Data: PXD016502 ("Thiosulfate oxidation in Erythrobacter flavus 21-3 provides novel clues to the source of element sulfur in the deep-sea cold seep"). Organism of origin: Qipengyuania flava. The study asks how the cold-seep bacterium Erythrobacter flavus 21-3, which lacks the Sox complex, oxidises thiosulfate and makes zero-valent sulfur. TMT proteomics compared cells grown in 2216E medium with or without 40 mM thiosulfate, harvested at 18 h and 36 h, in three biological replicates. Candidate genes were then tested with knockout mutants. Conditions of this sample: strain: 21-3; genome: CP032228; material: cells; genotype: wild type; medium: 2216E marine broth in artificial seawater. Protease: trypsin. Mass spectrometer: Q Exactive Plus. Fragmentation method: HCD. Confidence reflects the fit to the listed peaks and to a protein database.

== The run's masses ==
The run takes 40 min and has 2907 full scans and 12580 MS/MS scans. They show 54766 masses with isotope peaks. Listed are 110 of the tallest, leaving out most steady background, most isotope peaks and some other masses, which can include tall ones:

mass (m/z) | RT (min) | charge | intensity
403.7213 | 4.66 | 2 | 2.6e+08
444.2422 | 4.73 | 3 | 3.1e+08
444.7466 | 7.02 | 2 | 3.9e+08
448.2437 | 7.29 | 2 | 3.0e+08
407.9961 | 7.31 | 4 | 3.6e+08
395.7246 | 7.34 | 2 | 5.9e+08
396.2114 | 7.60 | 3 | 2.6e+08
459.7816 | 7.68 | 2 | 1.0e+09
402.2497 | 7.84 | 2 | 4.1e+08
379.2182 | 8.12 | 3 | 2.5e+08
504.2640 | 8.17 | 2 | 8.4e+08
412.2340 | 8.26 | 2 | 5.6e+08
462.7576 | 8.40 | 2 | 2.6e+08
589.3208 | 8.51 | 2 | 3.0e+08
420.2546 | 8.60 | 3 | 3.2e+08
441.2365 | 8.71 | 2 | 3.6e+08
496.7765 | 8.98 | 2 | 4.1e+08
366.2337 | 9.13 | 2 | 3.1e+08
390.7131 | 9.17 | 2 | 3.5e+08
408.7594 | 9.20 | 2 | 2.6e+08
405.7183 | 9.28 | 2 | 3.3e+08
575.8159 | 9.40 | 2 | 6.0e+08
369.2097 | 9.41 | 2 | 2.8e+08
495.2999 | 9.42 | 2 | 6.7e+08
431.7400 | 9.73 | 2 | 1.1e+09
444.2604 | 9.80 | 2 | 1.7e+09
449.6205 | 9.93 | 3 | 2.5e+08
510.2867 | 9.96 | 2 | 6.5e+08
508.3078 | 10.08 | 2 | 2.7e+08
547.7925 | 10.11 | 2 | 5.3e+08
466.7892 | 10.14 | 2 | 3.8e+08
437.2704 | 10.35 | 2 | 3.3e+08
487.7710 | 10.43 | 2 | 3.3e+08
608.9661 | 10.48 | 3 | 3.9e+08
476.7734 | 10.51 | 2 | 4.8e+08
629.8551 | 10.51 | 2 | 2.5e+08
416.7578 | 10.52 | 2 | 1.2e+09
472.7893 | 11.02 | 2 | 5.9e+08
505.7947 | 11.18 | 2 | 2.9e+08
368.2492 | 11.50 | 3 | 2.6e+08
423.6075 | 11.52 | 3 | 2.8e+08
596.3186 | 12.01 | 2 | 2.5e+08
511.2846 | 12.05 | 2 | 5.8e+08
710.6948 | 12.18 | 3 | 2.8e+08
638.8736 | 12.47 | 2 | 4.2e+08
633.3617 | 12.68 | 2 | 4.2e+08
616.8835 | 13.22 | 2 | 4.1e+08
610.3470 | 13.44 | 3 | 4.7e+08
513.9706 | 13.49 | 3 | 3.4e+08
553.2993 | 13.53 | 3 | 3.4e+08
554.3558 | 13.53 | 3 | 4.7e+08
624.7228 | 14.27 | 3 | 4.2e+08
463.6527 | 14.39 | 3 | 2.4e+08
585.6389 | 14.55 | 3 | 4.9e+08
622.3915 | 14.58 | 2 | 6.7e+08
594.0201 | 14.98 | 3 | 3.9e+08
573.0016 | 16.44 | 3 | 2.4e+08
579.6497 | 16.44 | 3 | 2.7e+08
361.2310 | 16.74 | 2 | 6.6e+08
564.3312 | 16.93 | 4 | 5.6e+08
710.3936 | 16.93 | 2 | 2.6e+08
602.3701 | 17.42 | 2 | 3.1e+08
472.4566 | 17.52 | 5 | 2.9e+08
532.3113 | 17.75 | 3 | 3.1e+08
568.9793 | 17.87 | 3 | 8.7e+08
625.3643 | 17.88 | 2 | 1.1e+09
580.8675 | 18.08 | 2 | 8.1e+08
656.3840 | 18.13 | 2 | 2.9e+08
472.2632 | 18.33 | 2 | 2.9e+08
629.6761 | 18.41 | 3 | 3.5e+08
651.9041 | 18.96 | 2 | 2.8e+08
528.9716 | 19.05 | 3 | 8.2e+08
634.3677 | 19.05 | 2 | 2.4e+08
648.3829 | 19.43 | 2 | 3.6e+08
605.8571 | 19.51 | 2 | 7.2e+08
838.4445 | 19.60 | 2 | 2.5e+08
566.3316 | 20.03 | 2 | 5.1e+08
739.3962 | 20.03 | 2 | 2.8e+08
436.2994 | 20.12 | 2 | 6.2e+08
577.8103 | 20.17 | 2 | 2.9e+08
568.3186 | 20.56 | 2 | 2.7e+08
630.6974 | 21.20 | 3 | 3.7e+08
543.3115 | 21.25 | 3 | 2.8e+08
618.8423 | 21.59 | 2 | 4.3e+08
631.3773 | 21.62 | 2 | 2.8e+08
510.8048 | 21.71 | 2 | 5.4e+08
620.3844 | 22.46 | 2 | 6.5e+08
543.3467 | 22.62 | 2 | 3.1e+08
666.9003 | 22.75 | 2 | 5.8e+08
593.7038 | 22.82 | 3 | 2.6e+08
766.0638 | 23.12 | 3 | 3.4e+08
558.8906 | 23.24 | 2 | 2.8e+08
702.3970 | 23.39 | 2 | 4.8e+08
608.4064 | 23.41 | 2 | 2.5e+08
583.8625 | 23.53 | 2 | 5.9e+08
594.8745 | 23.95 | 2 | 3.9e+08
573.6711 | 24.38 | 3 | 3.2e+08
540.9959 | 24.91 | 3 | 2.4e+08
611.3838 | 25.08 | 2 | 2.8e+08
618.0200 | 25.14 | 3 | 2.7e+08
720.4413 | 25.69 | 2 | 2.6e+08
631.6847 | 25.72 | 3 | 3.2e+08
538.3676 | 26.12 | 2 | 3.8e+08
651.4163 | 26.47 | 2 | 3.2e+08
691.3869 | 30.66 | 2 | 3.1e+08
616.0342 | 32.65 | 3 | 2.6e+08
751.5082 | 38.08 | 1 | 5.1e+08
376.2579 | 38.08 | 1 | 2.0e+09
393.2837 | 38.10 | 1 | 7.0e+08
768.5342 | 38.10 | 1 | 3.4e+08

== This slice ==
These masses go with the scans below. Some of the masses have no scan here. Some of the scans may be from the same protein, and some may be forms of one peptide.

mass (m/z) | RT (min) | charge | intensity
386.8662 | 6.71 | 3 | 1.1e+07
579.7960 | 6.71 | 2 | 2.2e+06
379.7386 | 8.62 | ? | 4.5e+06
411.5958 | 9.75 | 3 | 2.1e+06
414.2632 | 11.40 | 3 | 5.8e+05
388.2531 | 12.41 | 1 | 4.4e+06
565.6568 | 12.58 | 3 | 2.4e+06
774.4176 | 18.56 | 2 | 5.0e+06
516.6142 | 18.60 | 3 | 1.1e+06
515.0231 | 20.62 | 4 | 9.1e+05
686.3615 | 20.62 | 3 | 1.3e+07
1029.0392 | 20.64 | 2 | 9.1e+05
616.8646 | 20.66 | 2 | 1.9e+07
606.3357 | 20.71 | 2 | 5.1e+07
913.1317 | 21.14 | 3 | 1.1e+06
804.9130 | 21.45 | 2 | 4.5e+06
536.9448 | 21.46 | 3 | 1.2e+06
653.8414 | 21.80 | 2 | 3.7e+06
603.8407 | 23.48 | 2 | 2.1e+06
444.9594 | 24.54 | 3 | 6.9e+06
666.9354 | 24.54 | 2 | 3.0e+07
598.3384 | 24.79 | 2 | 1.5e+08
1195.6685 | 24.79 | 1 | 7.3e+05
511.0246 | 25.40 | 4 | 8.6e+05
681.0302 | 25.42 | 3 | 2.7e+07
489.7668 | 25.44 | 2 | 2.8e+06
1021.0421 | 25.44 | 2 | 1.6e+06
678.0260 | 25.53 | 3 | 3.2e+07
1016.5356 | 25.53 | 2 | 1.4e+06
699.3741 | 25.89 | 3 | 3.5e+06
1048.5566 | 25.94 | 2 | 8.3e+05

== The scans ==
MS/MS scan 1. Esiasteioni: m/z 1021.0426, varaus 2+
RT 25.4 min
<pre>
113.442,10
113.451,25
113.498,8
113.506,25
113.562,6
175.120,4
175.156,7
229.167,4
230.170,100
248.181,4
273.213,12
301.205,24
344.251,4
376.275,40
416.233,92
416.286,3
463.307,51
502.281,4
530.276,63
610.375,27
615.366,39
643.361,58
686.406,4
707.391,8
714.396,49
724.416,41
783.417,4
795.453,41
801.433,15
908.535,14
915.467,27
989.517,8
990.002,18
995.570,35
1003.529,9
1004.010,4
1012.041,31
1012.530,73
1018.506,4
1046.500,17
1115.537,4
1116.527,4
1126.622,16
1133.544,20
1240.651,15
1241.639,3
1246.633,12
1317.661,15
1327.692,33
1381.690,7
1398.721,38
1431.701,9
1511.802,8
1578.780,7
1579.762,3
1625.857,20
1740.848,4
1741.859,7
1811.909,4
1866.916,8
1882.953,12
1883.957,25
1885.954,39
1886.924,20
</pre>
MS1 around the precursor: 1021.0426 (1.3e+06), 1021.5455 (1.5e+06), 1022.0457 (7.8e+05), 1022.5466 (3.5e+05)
Suggested sequence: [TMT6plex]-ADNIASNMSLANFSK[TMT6plex], probability 0.99
From: Protein translocase subunit SecY (secY, A0A222ETQ9, Qipengyuania flava)
Explained peaks: 376.275 y(1) | 463.307 y(2) | 610.375 y(3) | 724.416 y(4) | 795.453 y(5) | 908.535 y(6) | 995.570 y(7) | 1126.622 y(8) | 1240.651 y(9) | 1327.692 y(10) | 1398.721 y(11) | 1511.802 y(12) | 1625.857 y(13) | 301.205 b(1) | 416.233 b(2) | 530.276 b(3) | 643.361 b(4) | 714.396 b(5) | 801.433 b(6) | 915.467 b(7) | 1046.500 b(8) | 1133.544 b(9) | 1246.633 b(10) | 1317.661 b(11) | 1431.701 b(12) | 1578.780 b(13) | 707.391 y(4)-NH3 | 1381.690 y(11)-NH3 | 783.417 b(6)-H2O | 1115.537 b(9)-H2O | 1116.527 b(9)-NH3 | 273.213 a(1) | 502.281 a(3) | 615.366 a(4) | 686.406 a(5) | 1012.041 precursor-H2O(2+) | 1012.530 precursor-NH3(2+) | 230.170 tag ion

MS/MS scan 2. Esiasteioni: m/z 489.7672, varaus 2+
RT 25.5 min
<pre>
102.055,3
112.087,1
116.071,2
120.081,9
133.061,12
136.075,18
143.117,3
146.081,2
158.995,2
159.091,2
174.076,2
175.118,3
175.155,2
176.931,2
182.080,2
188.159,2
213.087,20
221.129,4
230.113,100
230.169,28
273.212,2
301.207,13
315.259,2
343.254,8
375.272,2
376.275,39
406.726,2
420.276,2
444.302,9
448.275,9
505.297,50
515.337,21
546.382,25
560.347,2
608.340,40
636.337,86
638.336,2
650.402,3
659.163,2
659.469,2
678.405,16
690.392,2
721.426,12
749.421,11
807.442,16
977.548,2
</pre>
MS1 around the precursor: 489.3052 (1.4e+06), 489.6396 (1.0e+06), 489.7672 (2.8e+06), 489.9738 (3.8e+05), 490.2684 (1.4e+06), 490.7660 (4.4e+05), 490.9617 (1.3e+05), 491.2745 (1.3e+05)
Suggested sequence: [TMT6plex]-AFGMIPN, probability 0.98
From: Carboxymuconolactone decarboxylase family protein (D0Y83_09270, A0A5P6NBM8, Qipengyuania flava)
Explained peaks: 133.061 y(1) | 230.113 y(2) | 301.207 b(1) | 448.275 b(2) | 505.297 b(3) | 636.337 b(4) | 749.421 b(5) | 213.087 y(2)-NH3 | 273.212 a(1) | 420.276 a(2) | 608.340 a(4) | 721.426 a(5) | 120.081 immonium F | 230.169 tag ion

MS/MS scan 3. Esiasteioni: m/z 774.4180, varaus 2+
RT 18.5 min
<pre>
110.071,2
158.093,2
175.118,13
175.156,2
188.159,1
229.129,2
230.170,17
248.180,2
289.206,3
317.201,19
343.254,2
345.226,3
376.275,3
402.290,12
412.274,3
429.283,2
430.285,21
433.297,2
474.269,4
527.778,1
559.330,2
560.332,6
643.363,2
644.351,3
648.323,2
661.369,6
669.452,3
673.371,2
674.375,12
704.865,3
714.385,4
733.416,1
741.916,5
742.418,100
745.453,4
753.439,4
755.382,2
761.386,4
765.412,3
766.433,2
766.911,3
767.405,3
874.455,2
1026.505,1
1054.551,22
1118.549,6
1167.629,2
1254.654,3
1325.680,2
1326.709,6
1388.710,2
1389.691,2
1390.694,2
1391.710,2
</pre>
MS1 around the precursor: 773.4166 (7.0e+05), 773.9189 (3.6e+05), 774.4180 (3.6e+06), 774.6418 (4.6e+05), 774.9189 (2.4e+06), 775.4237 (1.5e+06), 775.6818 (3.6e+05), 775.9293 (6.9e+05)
Suggested sequence: [TMT6plex]-SIPM[Oxidation]IGTEEVAR, probability 0.99
From: MBL fold metallo-hydrolase (D0Y83_08990, A0A222EWV6, Qipengyuania flava)
Explained peaks: 175.118 y(1) | 345.226 y(3) | 474.269 y(4) | 761.386 y(7) | 874.455 y(8) | 1118.549 y(10) | 317.201 b(1) | 430.285 b(2) | 674.375 b(4) | 158.093 y(1)-NH3 | 229.129 y(2)-NH3 | 1054.551 y(10)-CH4SO | 1167.629 y(11)-CH4SO | 412.274 b(2)-H2O | 289.206 a(1) | 402.290 a(2) | 742.418 precursor-CH4SO(2+) | 765.412 precursor-H2O(2+) | 230.170 tag ion

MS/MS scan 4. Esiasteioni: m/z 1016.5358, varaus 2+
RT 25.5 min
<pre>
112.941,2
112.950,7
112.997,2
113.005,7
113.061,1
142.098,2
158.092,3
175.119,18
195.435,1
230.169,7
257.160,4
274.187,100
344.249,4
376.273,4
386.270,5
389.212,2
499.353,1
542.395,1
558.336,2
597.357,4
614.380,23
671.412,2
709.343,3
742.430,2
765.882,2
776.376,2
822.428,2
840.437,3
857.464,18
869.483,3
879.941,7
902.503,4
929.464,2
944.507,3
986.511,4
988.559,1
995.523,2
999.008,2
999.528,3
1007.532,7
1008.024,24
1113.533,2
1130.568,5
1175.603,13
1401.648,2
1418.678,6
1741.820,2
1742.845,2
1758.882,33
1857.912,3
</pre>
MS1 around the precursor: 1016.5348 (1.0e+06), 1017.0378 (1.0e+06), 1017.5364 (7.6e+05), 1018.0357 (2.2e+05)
Suggested sequence: [TMT6plex]-RLDQDSGEWTLLDVR, probability 0.99
From: MBL fold metallo-hydrolase (D0Y83_08990, A0A222EWV6, Qipengyuania flava)
Explained peaks: 175.119 y(1) | 274.187 y(2) | 389.212 y(3) | 902.503 y(7) | 1175.603 y(10) | 1418.678 y(12) | 386.270 b(1) | 499.353 b(2) | 614.380 b(3) | 742.430 b(4) | 857.464 b(5) | 944.507 b(6) | 1130.568 b(8) | 709.343 b(10)(2+) | 765.882 b(11)(2+) | 822.428 b(12)(2+) | 1758.882 b(13) | 879.941 b(13)(2+) | 929.464 b(14)(2+) | 158.092 y(1)-NH3 | 257.160 y(2)-NH3 | 1401.648 y(12)-NH3 | 597.357 b(3)-NH3 | 840.437 b(5)-NH3 | 1113.533 b(8)-NH3 | 1007.532 precursor-H2O(2+) | 1008.024 precursor-NH3(2+) | 230.169 tag ion

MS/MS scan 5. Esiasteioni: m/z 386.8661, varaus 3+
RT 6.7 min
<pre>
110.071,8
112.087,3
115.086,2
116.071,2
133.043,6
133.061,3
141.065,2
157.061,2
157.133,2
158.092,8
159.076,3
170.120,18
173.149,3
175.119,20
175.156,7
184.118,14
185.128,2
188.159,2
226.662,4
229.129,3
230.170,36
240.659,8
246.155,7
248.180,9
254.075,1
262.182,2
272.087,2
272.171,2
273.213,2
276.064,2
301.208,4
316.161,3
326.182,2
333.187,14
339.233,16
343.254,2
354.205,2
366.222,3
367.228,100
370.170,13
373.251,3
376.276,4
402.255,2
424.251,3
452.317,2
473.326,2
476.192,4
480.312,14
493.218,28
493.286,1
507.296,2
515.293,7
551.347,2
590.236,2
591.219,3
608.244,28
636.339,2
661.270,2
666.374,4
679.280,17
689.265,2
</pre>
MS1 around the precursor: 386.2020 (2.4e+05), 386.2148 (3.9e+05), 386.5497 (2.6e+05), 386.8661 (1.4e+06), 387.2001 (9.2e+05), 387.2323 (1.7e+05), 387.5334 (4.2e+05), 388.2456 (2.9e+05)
Suggested sequence: [TMT6plex]-HLADC[Carbamidomethyl]SAR, probability 0.99
From: histidine kinase (D0Y83_11345, A0A5P6NCX4, Qipengyuania flava)
Explained peaks: 175.119 y(1) | 246.155 y(2) | 333.187 y(3) | 493.218 y(4) | 608.244 y(5) | 679.280 y(6) | 367.228 b(1) | 184.118 b(1)(2+) | 480.312 b(2) | 240.659 b(2)(2+) | 551.347 b(3) | 666.374 b(4) | 158.092 y(1)-NH3 | 229.129 y(2)-NH3 | 316.161 y(3)-NH3 | 476.192 y(4)-NH3 | 590.236 y(5)-H2O | 591.219 y(5)-NH3 | 661.270 y(6)-H2O | 339.233 a(1) | 452.317 a(2) | 141.065 internal SA-H2O | 157.133 internal LA-CO | 159.076 internal SA | 185.128 internal LA | 276.064 internal DC[Carbamidomethyl] | 110.071 immonium H | 112.087 immonium R-NH3 | 133.043 immonium C(cam) | 230.170 tag ion

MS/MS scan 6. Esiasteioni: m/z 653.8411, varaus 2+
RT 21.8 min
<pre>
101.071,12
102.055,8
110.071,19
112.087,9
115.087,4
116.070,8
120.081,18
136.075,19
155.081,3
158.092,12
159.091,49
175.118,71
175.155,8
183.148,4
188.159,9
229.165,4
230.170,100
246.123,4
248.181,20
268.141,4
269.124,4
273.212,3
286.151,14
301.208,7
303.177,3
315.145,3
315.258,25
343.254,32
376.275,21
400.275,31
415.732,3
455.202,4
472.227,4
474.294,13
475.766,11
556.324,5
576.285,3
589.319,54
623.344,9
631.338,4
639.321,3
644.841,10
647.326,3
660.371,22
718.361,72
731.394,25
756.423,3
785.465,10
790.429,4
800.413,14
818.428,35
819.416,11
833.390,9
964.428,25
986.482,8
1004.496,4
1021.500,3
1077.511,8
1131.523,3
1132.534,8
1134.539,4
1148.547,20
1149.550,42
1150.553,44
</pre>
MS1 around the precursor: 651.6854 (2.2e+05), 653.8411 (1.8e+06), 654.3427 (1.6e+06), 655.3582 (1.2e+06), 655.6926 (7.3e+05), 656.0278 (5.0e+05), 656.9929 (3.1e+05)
Suggested sequence: [TMT6plex]-LMDAASWQR, probability 0.99
From: CoA pyrophosphatase (D0Y83_07510, A0A5P6NAT3, Qipengyuania flava)
Explained peaks: 175.118 y(1) | 303.177 y(2) | 576.285 y(4) | 647.326 y(5) | 718.361 y(6) | 833.390 y(7) | 964.428 y(8) | 343.254 b(1) | 474.294 b(2) | 589.319 b(3) | 731.394 b(5) | 818.428 b(6) | 1004.496 b(7) | 158.092 y(1)-NH3 | 286.151 y(2)-NH3 | 472.227 y(3)-NH3 | 800.413 b(6)-H2O | 315.258 a(1) | 790.429 a(6) | 644.841 precursor-H2O(2+) | 315.145 internal WQ | 101.071 immonium Q | 112.087 immonium R-NH3 | 159.091 immonium W | 230.170 tag ion

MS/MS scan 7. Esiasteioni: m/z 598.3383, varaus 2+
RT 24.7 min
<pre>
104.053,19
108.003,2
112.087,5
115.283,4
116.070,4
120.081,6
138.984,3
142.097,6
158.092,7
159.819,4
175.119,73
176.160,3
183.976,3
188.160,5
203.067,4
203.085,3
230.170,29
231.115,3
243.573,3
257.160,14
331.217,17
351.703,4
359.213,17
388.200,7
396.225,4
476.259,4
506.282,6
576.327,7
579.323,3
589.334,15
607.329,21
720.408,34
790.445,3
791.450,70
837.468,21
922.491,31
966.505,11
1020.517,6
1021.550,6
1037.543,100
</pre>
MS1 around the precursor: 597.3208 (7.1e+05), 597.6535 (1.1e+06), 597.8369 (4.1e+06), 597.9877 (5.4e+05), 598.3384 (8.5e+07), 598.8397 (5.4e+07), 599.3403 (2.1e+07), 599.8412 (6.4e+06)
Suggested sequence: [TMT6plex]-EFTLAMVR, probability 0.99
From: Carboxymuconolactone decarboxylase family protein (D0Y83_09270, A0A5P6NBM8, Qipengyuania flava)
Explained peaks: 175.119 y(1) | 476.259 y(4) | 837.468 y(7) | 359.213 b(1) | 506.282 b(2) | 607.329 b(3) | 720.408 b(4) | 791.450 b(5) | 922.491 b(6) | 1021.550 b(7) | 158.092 y(1)-NH3 | 257.160 y(2)-NH3 | 388.200 y(3)-NH3 | 331.217 a(1) | 589.334 precursor-H2O(2+) | 203.085 internal AM | 231.115 internal MV | 104.053 immonium M | 112.087 immonium R-NH3 | 120.081 immonium F | 230.170 tag ion

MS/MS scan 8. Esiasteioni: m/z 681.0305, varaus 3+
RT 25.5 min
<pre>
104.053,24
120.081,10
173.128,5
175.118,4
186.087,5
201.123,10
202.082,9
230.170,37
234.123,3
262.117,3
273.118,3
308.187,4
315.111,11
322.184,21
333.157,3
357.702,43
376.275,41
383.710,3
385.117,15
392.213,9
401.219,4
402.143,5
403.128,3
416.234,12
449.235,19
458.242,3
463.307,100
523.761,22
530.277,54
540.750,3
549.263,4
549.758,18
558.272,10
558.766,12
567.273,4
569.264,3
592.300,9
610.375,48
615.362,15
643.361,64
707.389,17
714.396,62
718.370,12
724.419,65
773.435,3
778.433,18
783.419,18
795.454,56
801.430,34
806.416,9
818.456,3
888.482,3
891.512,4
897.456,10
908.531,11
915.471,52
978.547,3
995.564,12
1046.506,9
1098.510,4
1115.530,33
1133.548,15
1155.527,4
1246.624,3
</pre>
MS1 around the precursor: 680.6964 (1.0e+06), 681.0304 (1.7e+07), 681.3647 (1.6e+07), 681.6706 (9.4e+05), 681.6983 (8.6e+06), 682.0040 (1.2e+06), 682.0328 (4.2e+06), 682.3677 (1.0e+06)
The same neutral mass as scan 1, in a different charge state and at about the same time. The peaks in common include scan 1's b(10), y(1), y(2), y(3), y(4), y(5), y(6) and y(7).
Suggested sequence: [TMT6plex]-ADNIASNMSLANFSK[TMT6plex], probability 0.99
From: Protein translocase subunit SecY (secY, A0A222ETQ9, Qipengyuania flava)
Explained peaks: 376.275 y(1) | 463.307 y(2) | 610.375 y(3) | 724.419 y(4) | 795.454 y(5) | 908.531 y(6) | 995.564 y(7) | 416.234 b(2) | 530.277 b(3) | 643.361 b(4) | 714.396 b(5) | 801.430 b(6) | 915.471 b(7) | 1046.506 b(8) | 1133.548 b(9) | 1246.624 b(10) | 707.389 y(4)-NH3 | 778.433 y(5)-NH3 | 891.512 y(6)-NH3 | 978.547 y(7)-NH3 | 783.419 b(6)-H2O | 897.456 b(7)-H2O | 1115.530 b(9)-H2O | 615.362 a(4) | 773.435 a(6) | 173.128 internal SL-CO | 186.087 internal AN | 201.123 internal SL | 202.082 internal SN | 234.123 internal NF-CO | 262.117 internal NF | 273.118 internal ASN | 333.157 internal ANF | 104.053 immonium M | 120.081 immonium F | 230.170 tag ion

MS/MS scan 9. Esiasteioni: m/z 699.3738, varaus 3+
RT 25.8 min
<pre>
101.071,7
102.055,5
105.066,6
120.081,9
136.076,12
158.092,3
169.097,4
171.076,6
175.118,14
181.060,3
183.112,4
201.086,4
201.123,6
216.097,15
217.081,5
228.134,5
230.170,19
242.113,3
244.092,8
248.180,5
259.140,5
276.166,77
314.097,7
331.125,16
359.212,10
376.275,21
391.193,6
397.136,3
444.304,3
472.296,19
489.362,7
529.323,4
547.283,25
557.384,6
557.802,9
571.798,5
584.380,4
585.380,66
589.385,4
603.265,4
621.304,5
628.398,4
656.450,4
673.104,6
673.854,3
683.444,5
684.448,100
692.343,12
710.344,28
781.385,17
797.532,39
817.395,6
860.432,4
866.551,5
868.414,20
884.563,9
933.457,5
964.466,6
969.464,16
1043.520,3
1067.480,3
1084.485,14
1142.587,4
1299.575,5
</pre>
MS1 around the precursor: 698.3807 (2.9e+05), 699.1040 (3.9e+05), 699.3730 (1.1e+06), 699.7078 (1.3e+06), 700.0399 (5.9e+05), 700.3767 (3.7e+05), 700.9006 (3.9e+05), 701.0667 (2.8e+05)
Suggested sequence: [TMT6plex]-ELLVISQDTSAYGVDTR, probability 0.99
From: Ribosomal protein uS12 methylthiotransferase RimO (rimO, A0A5P6NF69, Qipengyuania flava)
Explained peaks: 175.118 y(1) | 276.166 y(2) | 391.193 y(3) | 547.283 y(5) | 710.344 y(6) | 781.385 y(7) | 868.414 y(8) | 969.464 y(9) | 1084.485 y(10) | 1299.575 y(12) | 359.212 b(1) | 472.296 b(2) | 585.380 b(3) | 684.448 b(4) | 797.532 b(5) | 884.563 b(6) | 158.092 y(1)-NH3 | 259.140 y(2)-NH3 | 866.551 b(6)-H2O | 444.304 a(2) | 557.384 a(3) | 656.450 a(4) | 183.112 internal IS-H2O | 201.123 internal IS | 216.097 internal SQ | 217.081 internal DT | 244.092 internal QD | 331.125 internal SQD | 101.071 immonium Q | 102.055 immonium E | 136.076 immonium Y | 230.170 tag ion
Apparently also in the isolation window: [TMT6plex]-FDEAPAAEAFTLNC[Carbamidomethyl]GPR, 3+, precursor 699.01. Ions: 603.265 y(5) | 621.304 b(3) | 692.343 b(4) | 817.395 y(7) | 860.432 b(6) | 964.466 y(8)

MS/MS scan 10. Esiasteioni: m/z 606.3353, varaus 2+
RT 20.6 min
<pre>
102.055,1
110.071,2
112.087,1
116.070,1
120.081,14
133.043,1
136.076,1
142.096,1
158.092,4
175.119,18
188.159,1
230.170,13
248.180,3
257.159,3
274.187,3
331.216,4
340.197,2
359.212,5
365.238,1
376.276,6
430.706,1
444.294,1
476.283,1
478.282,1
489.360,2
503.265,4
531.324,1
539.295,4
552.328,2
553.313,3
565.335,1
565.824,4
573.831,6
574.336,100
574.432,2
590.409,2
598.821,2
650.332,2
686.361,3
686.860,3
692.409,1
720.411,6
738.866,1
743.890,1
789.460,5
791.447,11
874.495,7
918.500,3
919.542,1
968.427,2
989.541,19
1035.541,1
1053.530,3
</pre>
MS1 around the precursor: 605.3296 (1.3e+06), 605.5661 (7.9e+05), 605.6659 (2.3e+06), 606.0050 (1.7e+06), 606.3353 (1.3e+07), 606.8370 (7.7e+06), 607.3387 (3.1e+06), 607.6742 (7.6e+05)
Relative to scan 7, the neutral mass is about 15.99 Da heavier. The peaks in common include scan 7's b(1), b(4), b(5) and y(1).
Suggested sequence: [TMT6plex]-EFTLAM[Oxidation]VR, probability 0.99
From: Carboxymuconolactone decarboxylase family protein (D0Y83_09270, A0A5P6NBM8, Qipengyuania flava)
Explained peaks: 175.119 y(1) | 274.187 y(2) | 359.212 b(1) | 720.411 b(4) | 791.447 b(5) | 158.092 y(1)-NH3 | 257.159 y(2)-NH3 | 789.460 y(7)-CH4SO | 331.216 a(1) | 478.282 a(2) | 574.336 precursor-CH4SO(2+) | 102.055 immonium E | 112.087 immonium R-NH3 | 120.081 immonium F | 230.170 tag ion

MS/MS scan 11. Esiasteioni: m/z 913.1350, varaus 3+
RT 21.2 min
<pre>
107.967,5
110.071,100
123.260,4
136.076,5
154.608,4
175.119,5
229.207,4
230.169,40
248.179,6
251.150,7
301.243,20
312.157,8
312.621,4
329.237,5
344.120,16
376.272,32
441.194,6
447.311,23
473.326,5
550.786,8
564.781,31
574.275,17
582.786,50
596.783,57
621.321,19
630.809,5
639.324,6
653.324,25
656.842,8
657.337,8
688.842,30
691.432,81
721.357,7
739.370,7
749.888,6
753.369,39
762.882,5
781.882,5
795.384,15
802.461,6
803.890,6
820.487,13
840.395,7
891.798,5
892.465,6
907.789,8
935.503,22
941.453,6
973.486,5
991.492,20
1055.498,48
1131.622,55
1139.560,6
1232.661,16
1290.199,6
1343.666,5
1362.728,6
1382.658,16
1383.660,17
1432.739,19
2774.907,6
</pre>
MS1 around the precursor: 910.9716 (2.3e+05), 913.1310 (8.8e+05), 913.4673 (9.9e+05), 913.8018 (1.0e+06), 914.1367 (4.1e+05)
Suggested sequence: [TMT6plex]-VM[Oxidation]SNYTNHLAETPVDEPFAK[TMT6plex], probability 0.99
From: Carboxymuconolactone decarboxylase family protein (D0Y83_09270, A0A5P6NBM8, Qipengyuania flava)
Explained peaks: 376.272 y(1) | 447.311 y(2) | 691.432 y(4) | 820.487 y(5) | 935.503 y(6) | 1131.622 y(8) | 1232.661 y(9) | 1432.739 y(11) | 329.237 b(1) | 941.453 b(6) | 1055.498 b(7) | 596.783 b(8)(2+) | 653.324 b(9)(2+) | 688.842 b(10)(2+) | 753.369 b(11)(2+) | 803.890 b(12)(2+) | 802.461 y(5)-H2O | 795.384 b(12)-NH3(2+) | 301.243 a(1) | 891.798 precursor-CH4SO(3+) | 251.150 internal HL | 312.157 internal PVD | 441.194 internal PVDE | 110.071 immonium H | 136.076 immonium Y | 230.169 tag ion

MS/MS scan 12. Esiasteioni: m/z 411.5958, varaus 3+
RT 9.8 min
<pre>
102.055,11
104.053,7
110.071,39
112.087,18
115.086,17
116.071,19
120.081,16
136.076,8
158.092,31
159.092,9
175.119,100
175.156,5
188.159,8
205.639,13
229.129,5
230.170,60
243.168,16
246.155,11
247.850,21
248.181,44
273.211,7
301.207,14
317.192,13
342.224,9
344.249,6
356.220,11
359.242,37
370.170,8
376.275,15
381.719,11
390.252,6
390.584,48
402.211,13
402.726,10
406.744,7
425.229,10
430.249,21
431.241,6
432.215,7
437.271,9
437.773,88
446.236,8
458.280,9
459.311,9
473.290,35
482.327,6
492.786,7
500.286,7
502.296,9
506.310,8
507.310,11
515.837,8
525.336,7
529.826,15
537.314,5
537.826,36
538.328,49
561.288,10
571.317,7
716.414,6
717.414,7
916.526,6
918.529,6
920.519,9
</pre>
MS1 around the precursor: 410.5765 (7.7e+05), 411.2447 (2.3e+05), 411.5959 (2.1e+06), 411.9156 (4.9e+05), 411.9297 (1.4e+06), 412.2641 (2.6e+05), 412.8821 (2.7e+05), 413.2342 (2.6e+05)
Suggested sequence: [TMT6plex]-TK[TMT6plex]ADALR, probability 0.80
From: Deacetylase PdaC domain-containing protein (EKJ_10790, A0A3T1CGX6, Qipengyuania flava), if the peptide is right
Explained peaks: 175.119 y(1) | 359.242 y(3) | 437.773 b(4)(2+) | 473.290 b(5)(2+) | 529.826 b(6)(2+) | 158.092 y(1)-NH3 | 112.087 immonium R-NH3 | 230.170 tag ion

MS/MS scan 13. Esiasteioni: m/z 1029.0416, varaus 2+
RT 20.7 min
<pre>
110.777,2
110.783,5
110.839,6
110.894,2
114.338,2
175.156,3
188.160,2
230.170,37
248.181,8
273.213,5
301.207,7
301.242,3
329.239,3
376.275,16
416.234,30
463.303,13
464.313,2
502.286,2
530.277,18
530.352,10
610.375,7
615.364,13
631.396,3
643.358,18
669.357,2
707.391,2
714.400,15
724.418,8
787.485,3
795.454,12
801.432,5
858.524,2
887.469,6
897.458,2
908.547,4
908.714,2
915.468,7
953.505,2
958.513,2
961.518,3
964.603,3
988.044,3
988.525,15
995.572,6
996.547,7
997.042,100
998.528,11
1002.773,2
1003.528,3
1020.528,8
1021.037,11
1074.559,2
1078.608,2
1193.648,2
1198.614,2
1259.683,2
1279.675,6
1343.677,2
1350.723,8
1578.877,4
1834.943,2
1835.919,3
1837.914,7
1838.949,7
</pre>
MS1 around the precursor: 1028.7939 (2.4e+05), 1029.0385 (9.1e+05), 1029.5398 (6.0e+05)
Relative to scan 1, this peptide measures about 16.00 Da heavier. The peaks in common include that scan's b(7), y(1), y(2), y(3), y(4), y(5), y(6) and y(7). Moved by the same mass: scan 1's y(10) to 1343.677.
Suggested sequence: [TMT6plex]-ADNIASNM[Oxidation]SLANFSK[TMT6plex], probability 0.99
From: Protein translocase subunit SecY (secY, A0A222ETQ9, Qipengyuania flava)
Explained peaks: 376.275 y(1) | 463.303 y(2) | 610.375 y(3) | 724.418 y(4) | 795.454 y(5) | 908.547 y(6) | 995.572 y(7) | 1343.677 y(10) | 301.207 b(1) | 416.234 b(2) | 530.277 b(3) | 643.358 b(4) | 714.400 b(5) | 801.432 b(6) | 915.468 b(7) | 707.391 y(4)-NH3 | 1078.608 y(8)-CH4SO | 1279.675 y(10)-CH4SO | 1350.723 y(11)-CH4SO | 897.458 b(7)-H2O | 273.213 a(1) | 502.286 a(3) | 615.364 a(4) | 997.042 precursor-CH4SO(2+) | 1020.528 precursor-NH3(2+) | 230.170 tag ion | 1021.037 precursor-NH3(2+) isotope

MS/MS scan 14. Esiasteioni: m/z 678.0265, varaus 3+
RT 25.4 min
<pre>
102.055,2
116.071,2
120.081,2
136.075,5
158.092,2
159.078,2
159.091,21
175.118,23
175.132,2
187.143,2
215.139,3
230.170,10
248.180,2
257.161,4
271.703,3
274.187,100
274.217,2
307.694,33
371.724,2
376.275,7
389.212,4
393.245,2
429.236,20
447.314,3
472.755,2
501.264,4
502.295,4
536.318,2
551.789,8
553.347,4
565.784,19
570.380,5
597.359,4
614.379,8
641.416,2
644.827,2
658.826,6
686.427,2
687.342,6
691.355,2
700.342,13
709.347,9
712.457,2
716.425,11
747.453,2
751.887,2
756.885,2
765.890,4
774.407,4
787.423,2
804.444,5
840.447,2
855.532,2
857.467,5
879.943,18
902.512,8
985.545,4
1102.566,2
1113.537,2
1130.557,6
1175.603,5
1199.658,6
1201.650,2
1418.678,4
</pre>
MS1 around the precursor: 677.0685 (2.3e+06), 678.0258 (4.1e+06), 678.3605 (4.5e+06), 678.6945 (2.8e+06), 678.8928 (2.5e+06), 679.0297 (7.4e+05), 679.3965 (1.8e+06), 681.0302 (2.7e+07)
Same neutral mass as scan 4, in a different charge state and at about the same time. Shared peaks include scan 4's b(11)(2+), b(13)(2+), y(1), y(2), y(3), y(7), y(10) and y(12).
Suggested sequence: [TMT6plex]-RLDQDSGEWTLLDVR, probability 0.99
From: MBL fold metallo-hydrolase (D0Y83_08990, A0A222EWV6, Qipengyuania flava)
Explained peaks: 175.118 y(1) | 274.187 y(2) | 389.212 y(3) | 502.295 y(4) | 716.425 y(6) | 902.512 y(7) | 1175.603 y(10) | 1418.678 y(12) | 614.379 b(3) | 307.694 b(3)(2+) | 371.724 b(4)(2+) | 857.467 b(5) | 429.236 b(5)(2+) | 472.755 b(6)(2+) | 501.264 b(7)(2+) | 1130.557 b(8) | 565.784 b(8)(2+) | 658.826 b(9)(2+) | 709.347 b(10)(2+) | 765.890 b(11)(2+) | 879.943 b(13)(2+) | 158.092 y(1)-NH3 | 257.161 y(2)-NH3 | 597.359 b(3)-NH3 | 840.447 b(5)-NH3 | 1113.537 b(8)-NH3 | 700.342 b(10)-H2O(2+) | 756.885 b(11)-H2O(2+) | 1102.566 a(8) | 187.143 internal TL-CO | 215.139 internal TL | 102.055 immonium E | 159.091 immonium W | 230.170 tag ion

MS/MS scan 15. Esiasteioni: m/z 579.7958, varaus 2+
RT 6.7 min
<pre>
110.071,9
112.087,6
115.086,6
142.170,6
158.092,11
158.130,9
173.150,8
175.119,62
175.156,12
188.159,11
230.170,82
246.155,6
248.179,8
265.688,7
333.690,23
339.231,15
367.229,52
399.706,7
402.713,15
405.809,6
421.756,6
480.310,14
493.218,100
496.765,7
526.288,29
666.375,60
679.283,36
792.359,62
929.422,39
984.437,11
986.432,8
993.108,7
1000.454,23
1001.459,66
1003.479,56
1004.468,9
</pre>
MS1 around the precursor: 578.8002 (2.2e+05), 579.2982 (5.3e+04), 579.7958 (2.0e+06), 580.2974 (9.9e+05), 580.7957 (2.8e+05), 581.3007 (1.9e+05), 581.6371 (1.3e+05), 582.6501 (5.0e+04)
The same neutral mass as scan 5, at another charge and at about the same time. Recurring here: scan 5's b(1), b(2), b(4), y(1), y(2), y(4) and y(6).
Suggested sequence: [TMT6plex]-HLADC[Carbamidomethyl]SAR, probability 0.98
From: histidine kinase (D0Y83_11345, A0A5P6NCX4, Qipengyuania flava)
Explained peaks: 175.119 y(1) | 246.155 y(2) | 493.218 y(4) | 679.283 y(6) | 792.359 y(7) | 367.229 b(1) | 480.310 b(2) | 666.375 b(4) | 333.690 b(4)(2+) | 158.092 y(1)-NH3 | 339.231 a(1) | 110.071 immonium H | 112.087 immonium R-NH3 | 230.170 tag ion

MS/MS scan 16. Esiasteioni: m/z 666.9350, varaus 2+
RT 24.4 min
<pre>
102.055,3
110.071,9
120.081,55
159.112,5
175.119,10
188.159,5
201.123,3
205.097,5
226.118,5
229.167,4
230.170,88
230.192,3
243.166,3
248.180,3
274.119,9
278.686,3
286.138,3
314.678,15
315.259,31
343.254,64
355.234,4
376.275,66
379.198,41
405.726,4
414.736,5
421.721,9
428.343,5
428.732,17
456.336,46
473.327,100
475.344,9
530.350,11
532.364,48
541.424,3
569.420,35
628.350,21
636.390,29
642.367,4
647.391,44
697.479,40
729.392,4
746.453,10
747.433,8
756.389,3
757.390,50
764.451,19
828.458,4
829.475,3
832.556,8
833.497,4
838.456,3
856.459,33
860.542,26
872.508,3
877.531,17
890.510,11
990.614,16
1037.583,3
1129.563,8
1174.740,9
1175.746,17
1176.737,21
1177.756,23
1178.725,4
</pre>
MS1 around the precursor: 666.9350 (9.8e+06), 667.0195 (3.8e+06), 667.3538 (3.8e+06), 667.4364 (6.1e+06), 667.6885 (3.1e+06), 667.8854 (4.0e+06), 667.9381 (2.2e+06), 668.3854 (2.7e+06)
Suggested sequence: [TMT6plex]-LLIQYPK[TMT6plex], probability 0.99
From: Protein translocase subunit SecY (secY, A0A222ETQ9, Qipengyuania flava)
Explained peaks: 376.275 y(1) | 473.327 y(2) | 636.390 y(3) | 764.451 y(4) | 877.531 y(5) | 990.614 y(6) | 343.254 b(1) | 456.336 b(2) | 569.420 b(3) | 697.479 b(4) | 860.542 b(5) | 315.259 a(1) | 428.343 a(2) | 541.424 a(3) | 355.234 internal LIQ | 230.170 tag ion

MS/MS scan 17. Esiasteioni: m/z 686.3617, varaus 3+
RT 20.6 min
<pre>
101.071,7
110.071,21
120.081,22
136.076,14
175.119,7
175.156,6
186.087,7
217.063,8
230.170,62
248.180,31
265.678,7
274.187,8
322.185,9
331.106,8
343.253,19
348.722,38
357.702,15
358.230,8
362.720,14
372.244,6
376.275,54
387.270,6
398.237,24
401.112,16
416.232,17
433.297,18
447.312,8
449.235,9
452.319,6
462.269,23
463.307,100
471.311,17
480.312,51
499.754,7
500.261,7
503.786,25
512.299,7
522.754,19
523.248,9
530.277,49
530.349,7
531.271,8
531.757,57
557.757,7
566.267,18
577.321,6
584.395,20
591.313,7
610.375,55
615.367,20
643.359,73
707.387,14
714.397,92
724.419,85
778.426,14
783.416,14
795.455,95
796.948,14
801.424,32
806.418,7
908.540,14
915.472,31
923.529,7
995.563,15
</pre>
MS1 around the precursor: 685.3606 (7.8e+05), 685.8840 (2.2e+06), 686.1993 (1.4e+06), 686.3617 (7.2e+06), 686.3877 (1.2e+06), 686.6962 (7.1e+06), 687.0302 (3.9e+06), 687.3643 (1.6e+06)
Same neutral mass as scan 13, in a different charge state and at about the same time. The peaks in common include that scan's b(7), y(1), y(2), y(3), y(4), y(5), y(6) and y(7).
Suggested sequence: [TMT6plex]-ADNIASNM[Oxidation]SLANFSK[TMT6plex], probability 0.99
From: Protein translocase subunit SecY (secY, A0A222ETQ9, Qipengyuania flava)
Explained peaks: 376.275 y(1) | 463.307 y(2) | 610.375 y(3) | 724.419 y(4) | 795.455 y(5) | 908.540 y(6) | 995.563 y(7) | 416.232 b(2) | 530.277 b(3) | 643.359 b(4) | 714.397 b(5) | 801.424 b(6) | 915.472 b(7) | 707.387 y(4)-NH3 | 778.426 y(5)-NH3 | 783.416 b(6)-H2O | 615.367 a(4) | 186.087 internal AN | 120.081 immonium F | 230.170 tag ion

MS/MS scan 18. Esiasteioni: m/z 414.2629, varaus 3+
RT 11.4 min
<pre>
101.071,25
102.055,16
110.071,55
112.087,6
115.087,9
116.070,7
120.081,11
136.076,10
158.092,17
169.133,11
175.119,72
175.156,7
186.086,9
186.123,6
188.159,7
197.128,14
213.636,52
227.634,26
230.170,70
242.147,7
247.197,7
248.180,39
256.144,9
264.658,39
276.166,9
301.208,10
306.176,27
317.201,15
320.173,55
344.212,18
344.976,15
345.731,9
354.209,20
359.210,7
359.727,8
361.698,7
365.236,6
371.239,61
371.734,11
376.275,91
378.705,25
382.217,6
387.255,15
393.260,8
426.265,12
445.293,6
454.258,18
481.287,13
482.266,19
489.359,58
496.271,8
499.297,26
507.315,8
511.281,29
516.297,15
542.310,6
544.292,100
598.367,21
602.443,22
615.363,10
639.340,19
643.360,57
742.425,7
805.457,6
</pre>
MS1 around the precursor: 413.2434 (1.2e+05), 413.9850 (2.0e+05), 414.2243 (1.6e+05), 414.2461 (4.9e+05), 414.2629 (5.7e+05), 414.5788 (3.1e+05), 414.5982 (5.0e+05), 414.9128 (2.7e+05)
Suggested sequence: [TMT6plex]-SHGQLLK[TMT6plex], probability 0.99
From: 3-hydroxybutyrate dehydrogenase (bdhA, A0A3T1CJF7, Qipengyuania flava)
Explained peaks: 376.275 y(1) | 489.359 y(2) | 602.443 y(3) | 317.201 b(1) | 454.258 b(2) | 227.634 b(2)(2+) | 511.281 b(3) | 256.144 b(3)(2+) | 639.340 b(4) | 320.173 b(4)(2+) | 426.265 a(2) | 101.071 immonium Q | 110.071 immonium H | 230.170 tag ion

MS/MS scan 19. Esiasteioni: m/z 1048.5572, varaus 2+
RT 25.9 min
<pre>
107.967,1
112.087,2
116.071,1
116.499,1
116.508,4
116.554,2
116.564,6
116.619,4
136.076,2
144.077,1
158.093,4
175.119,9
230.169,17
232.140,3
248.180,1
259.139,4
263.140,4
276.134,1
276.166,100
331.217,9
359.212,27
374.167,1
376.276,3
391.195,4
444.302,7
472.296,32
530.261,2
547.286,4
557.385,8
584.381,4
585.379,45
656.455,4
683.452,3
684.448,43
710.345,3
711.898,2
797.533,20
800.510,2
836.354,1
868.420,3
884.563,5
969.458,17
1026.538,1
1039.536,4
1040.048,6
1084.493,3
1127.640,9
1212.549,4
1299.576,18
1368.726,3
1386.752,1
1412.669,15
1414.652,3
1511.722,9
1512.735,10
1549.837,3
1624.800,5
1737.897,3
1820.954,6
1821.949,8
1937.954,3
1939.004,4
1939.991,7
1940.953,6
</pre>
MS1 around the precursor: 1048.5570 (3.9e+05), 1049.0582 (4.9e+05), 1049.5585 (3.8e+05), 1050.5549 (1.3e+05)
The same neutral mass as scan 9, at another charge and at about the same time. Shared peaks include that scan's y(2), y(3), y(5), y(6), y(8), y(9), y(10) and y(12).
Suggested sequence: [TMT6plex]-ELLVISQDTSAYGVDTR, probability 0.99
From: Ribosomal protein uS12 methylthiotransferase RimO (rimO, A0A5P6NF69, Qipengyuania flava)
Explained peaks: 175.119 y(1) | 276.166 y(2) | 391.195 y(3) | 547.286 y(5) | 710.345 y(6) | 868.420 y(8) | 969.458 y(9) | 1084.493 y(10) | 1212.549 y(11) | 1299.576 y(12) | 1412.669 y(13) | 1511.722 y(14) | 1624.800 y(15) | 1737.897 y(16) | 359.212 b(1) | 472.296 b(2) | 585.379 b(3) | 684.448 b(4) | 797.533 b(5) | 884.563 b(6) | 1127.640 b(8) | 1386.752 b(11) | 1549.837 b(12) | 1820.954 b(15) | 158.093 y(1)-NH3 | 259.139 y(2)-NH3 | 374.167 y(3)-NH3 | 530.261 y(5)-NH3 | 331.217 a(1) | 444.302 a(2) | 557.385 a(3) | 656.455 a(4) | 1039.536 precursor-H2O(2+) | 1040.048 precursor-NH3(2+) | 112.087 immonium R-NH3 | 136.076 immonium Y | 230.169 tag ion | 1512.735 y(14) isotope | 1821.949 b(15) isotope

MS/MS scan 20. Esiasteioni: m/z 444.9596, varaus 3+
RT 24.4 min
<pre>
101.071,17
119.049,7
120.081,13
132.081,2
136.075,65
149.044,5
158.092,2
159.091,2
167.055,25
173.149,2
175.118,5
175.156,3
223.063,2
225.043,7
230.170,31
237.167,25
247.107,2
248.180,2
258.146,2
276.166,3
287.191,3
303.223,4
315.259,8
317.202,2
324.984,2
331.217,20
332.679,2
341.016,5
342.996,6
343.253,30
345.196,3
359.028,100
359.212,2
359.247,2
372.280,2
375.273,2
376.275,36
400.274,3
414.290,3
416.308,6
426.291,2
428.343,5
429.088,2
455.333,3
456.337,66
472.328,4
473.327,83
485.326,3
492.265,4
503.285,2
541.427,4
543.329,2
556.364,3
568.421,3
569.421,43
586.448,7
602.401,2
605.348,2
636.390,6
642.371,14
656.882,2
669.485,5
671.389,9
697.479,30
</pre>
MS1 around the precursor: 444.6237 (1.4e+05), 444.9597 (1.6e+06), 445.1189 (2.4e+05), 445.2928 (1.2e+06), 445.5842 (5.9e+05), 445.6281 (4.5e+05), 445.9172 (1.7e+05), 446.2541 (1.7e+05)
Same neutral mass as scan 16, in a different charge state and at about the same time. The peaks in common include that scan's b(1), b(2), b(3), b(4), y(1), y(2) and y(3).
Suggested sequence: [TMT6plex]-LLIQYPK[TMT6plex], probability 0.99
From: Protein translocase subunit SecY (secY, A0A222ETQ9, Qipengyuania flava)
Explained peaks: 376.275 y(1) | 473.327 y(2) | 237.167 y(2)(2+) | 636.390 y(3) | 343.253 b(1) | 456.337 b(2) | 569.421 b(3) | 697.479 b(4) | 359.247 y(1)-NH3 | 315.259 a(1) | 428.343 a(2) | 541.427 a(3) | 669.485 a(4) | 101.071 immonium Q | 136.075 immonium Y | 230.170 tag ion

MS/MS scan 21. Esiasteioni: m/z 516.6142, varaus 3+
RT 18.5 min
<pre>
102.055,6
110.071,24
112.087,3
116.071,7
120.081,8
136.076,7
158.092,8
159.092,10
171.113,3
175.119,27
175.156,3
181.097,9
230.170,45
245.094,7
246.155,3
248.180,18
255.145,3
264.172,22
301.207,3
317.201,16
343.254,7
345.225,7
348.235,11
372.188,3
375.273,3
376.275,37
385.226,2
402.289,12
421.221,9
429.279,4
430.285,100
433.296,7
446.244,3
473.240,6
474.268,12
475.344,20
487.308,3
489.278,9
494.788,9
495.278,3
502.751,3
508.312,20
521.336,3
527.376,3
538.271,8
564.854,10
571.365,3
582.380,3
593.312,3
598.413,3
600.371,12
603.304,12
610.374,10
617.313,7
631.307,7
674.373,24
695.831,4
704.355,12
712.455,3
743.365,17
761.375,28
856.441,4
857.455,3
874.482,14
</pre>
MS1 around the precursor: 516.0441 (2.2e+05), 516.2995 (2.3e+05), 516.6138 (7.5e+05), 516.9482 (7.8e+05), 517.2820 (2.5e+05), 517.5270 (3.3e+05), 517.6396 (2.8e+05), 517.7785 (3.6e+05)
The same neutral mass as scan 3, in a different charge state and at about the same time. Shared peaks include scan 3's b(1), b(2), b(4), y(1), y(3), y(4) and y(7).
Suggested sequence: [TMT6plex]-SIPM[Oxidation]IGTEEVAR, probability 0.99
From: MBL fold metallo-hydrolase (D0Y83_08990, A0A222EWV6, Qipengyuania flava)
Explained peaks: 175.119 y(1) | 246.155 y(2) | 345.225 y(3) | 474.268 y(4) | 603.304 y(5) | 704.355 y(6) | 761.375 y(7) | 317.201 b(1) | 430.285 b(2) | 674.373 b(4) | 158.092 y(1)-NH3 | 743.365 y(7)-H2O | 372.188 y(7)-H2O(2+) | 610.374 b(4)-CH4SO | 402.289 a(2) | 495.278 precursor-CH4SO(3+) | 102.055 immonium E | 112.087 immonium R-NH3 | 230.170 tag ion

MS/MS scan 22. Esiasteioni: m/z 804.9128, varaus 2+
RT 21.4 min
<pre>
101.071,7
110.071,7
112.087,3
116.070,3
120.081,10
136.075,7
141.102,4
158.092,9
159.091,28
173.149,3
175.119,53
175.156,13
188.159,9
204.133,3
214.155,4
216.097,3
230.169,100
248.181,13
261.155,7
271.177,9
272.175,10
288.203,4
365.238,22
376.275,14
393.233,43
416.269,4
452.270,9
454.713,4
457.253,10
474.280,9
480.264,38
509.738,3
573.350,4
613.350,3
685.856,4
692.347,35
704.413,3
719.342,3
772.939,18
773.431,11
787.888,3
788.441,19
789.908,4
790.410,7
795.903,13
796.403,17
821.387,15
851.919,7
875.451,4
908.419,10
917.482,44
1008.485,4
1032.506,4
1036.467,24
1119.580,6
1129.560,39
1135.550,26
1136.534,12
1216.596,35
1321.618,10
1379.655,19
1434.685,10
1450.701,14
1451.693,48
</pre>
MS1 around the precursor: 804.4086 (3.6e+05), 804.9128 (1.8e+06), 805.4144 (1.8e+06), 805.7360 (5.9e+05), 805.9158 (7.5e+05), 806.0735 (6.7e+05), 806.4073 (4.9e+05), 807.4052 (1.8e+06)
Suggested sequence: [TMT6plex]-YSPDESQVWIR, probability 0.99
From: histidine kinase (D0Y83_11345, A0A5P6NCX4, Qipengyuania flava)
Explained peaks: 175.119 y(1) | 288.203 y(2) | 474.280 y(3) | 573.350 y(4) | 788.441 y(6) | 917.482 y(7) | 1032.506 y(8) | 1129.560 y(9) | 1216.596 y(10) | 393.233 b(1) | 480.264 b(2) | 692.347 b(4) | 821.387 b(5) | 908.419 b(6) | 1036.467 b(7) | 1135.550 b(8) | 1321.618 b(9) | 158.092 y(1)-NH3 | 271.177 y(2)-NH3 | 457.253 y(3)-NH3 | 365.238 a(1) | 452.270 a(2) | 1008.485 a(7) | 795.903 precursor-H2O(2+) | 796.403 precursor-NH3(2+) | 216.097 internal SQ | 101.071 immonium Q | 112.087 immonium R-NH3 | 136.075 immonium Y | 159.091 immonium W | 230.169 tag ion

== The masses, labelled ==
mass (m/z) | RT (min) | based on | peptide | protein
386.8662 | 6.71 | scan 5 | [TMT6plex]-HLADC[Carbamidomethyl]SAR | histidine kinase (A0A5P6NCX4)
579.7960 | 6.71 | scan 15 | [TMT6plex]-HLADC[Carbamidomethyl]SAR | histidine kinase (A0A5P6NCX4)
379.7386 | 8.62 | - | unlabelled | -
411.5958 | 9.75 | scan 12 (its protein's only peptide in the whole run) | [TMT6plex]-TK[TMT6plex]ADALR (uncertain) | Deacetylase PdaC domain-containing protein (A0A3T1CGX6), if the peptide is right (rests on one peptide)
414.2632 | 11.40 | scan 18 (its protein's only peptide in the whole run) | [TMT6plex]-SHGQLLK[TMT6plex] | bdhA (rests on one peptide)
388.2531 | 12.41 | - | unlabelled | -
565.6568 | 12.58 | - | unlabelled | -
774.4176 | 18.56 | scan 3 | [TMT6plex]-SIPM[Oxidation]IGTEEVAR | MBL fold metallo-hydrolase (A0A222EWV6)
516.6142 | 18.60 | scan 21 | [TMT6plex]-SIPM[Oxidation]IGTEEVAR | MBL fold metallo-hydrolase (A0A222EWV6)
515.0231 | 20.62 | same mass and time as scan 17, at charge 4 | [TMT6plex]-ADNIASNM[Oxidation]SLANFSK[TMT6plex] | secY
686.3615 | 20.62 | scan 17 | [TMT6plex]-ADNIASNM[Oxidation]SLANFSK[TMT6plex] | secY
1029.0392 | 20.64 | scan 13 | [TMT6plex]-ADNIASNM[Oxidation]SLANFSK[TMT6plex] | secY
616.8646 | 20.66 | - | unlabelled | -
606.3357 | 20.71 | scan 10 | [TMT6plex]-EFTLAM[Oxidation]VR | Carboxymuconolactone decarboxylase family protein (A0A5P6NBM8)
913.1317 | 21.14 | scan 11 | [TMT6plex]-VM[Oxidation]SNYTNHLAETPVDEPFAK[TMT6plex] | Carboxymuconolactone decarboxylase family protein (A0A5P6NBM8)
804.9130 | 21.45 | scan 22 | [TMT6plex]-YSPDESQVWIR | histidine kinase (A0A5P6NCX4)
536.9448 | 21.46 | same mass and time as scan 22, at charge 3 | [TMT6plex]-YSPDESQVWIR | histidine kinase (A0A5P6NCX4)
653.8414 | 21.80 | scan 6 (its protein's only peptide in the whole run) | [TMT6plex]-LMDAASWQR | CoA pyrophosphatase (A0A5P6NAT3) (rests on one peptide)
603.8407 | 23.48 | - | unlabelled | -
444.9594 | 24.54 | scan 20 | [TMT6plex]-LLIQYPK[TMT6plex] | secY
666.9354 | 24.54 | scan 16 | [TMT6plex]-LLIQYPK[TMT6plex] | secY
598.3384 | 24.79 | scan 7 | [TMT6plex]-EFTLAMVR | Carboxymuconolactone decarboxylase family protein (A0A5P6NBM8)
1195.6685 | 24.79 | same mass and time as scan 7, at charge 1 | [TMT6plex]-EFTLAMVR | Carboxymuconolactone decarboxylase family protein (A0A5P6NBM8)
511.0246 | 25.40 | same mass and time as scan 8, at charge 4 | [TMT6plex]-ADNIASNMSLANFSK[TMT6plex] | secY
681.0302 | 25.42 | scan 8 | [TMT6plex]-ADNIASNMSLANFSK[TMT6plex] | secY
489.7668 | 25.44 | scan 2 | [TMT6plex]-AFGMIPN | Carboxymuconolactone decarboxylase family protein (A0A5P6NBM8)
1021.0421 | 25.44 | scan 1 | [TMT6plex]-ADNIASNMSLANFSK[TMT6plex] | secY
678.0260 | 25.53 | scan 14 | [TMT6plex]-RLDQDSGEWTLLDVR | MBL fold metallo-hydrolase (A0A222EWV6)
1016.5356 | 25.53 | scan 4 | [TMT6plex]-RLDQDSGEWTLLDVR | MBL fold metallo-hydrolase (A0A222EWV6)
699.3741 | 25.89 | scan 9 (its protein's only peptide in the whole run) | [TMT6plex]-ELLVISQDTSAYGVDTR | rimO (rests on one peptide)
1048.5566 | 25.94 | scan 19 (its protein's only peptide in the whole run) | [TMT6plex]-ELLVISQDTSAYGVDTR | rimO (rests on one peptide)

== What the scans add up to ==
- Scans 1, 8, 13, 16, 17 and 20: 2 peptides of Protein translocase subunit SecY (secY, A0A222ETQ9, Qipengyuania flava). These scans cover residues 5-19 and 250-256 of its 454 residues.
- Scans 2, 7, 10 and 11: 3 peptides of Carboxymuconolactone decarboxylase family protein (D0Y83_09270, A0A5P6NBM8, Qipengyuania flava). These scans cover residues 26-32, 117-124 and 158-177 of its 185 residues.
- Scans 3, 4, 14 and 21: 2 peptides of MBL fold metallo-hydrolase (D0Y83_08990, A0A222EWV6, Qipengyuania flava). These scans cover residues 350-376 of its 450 residues.
- Scans 5, 15 and 22: 2 peptides of histidine kinase (D0Y83_11345, A0A5P6NCX4, Qipengyuania flava). These scans cover residues 123-130 and 369-379 of its 466 residues.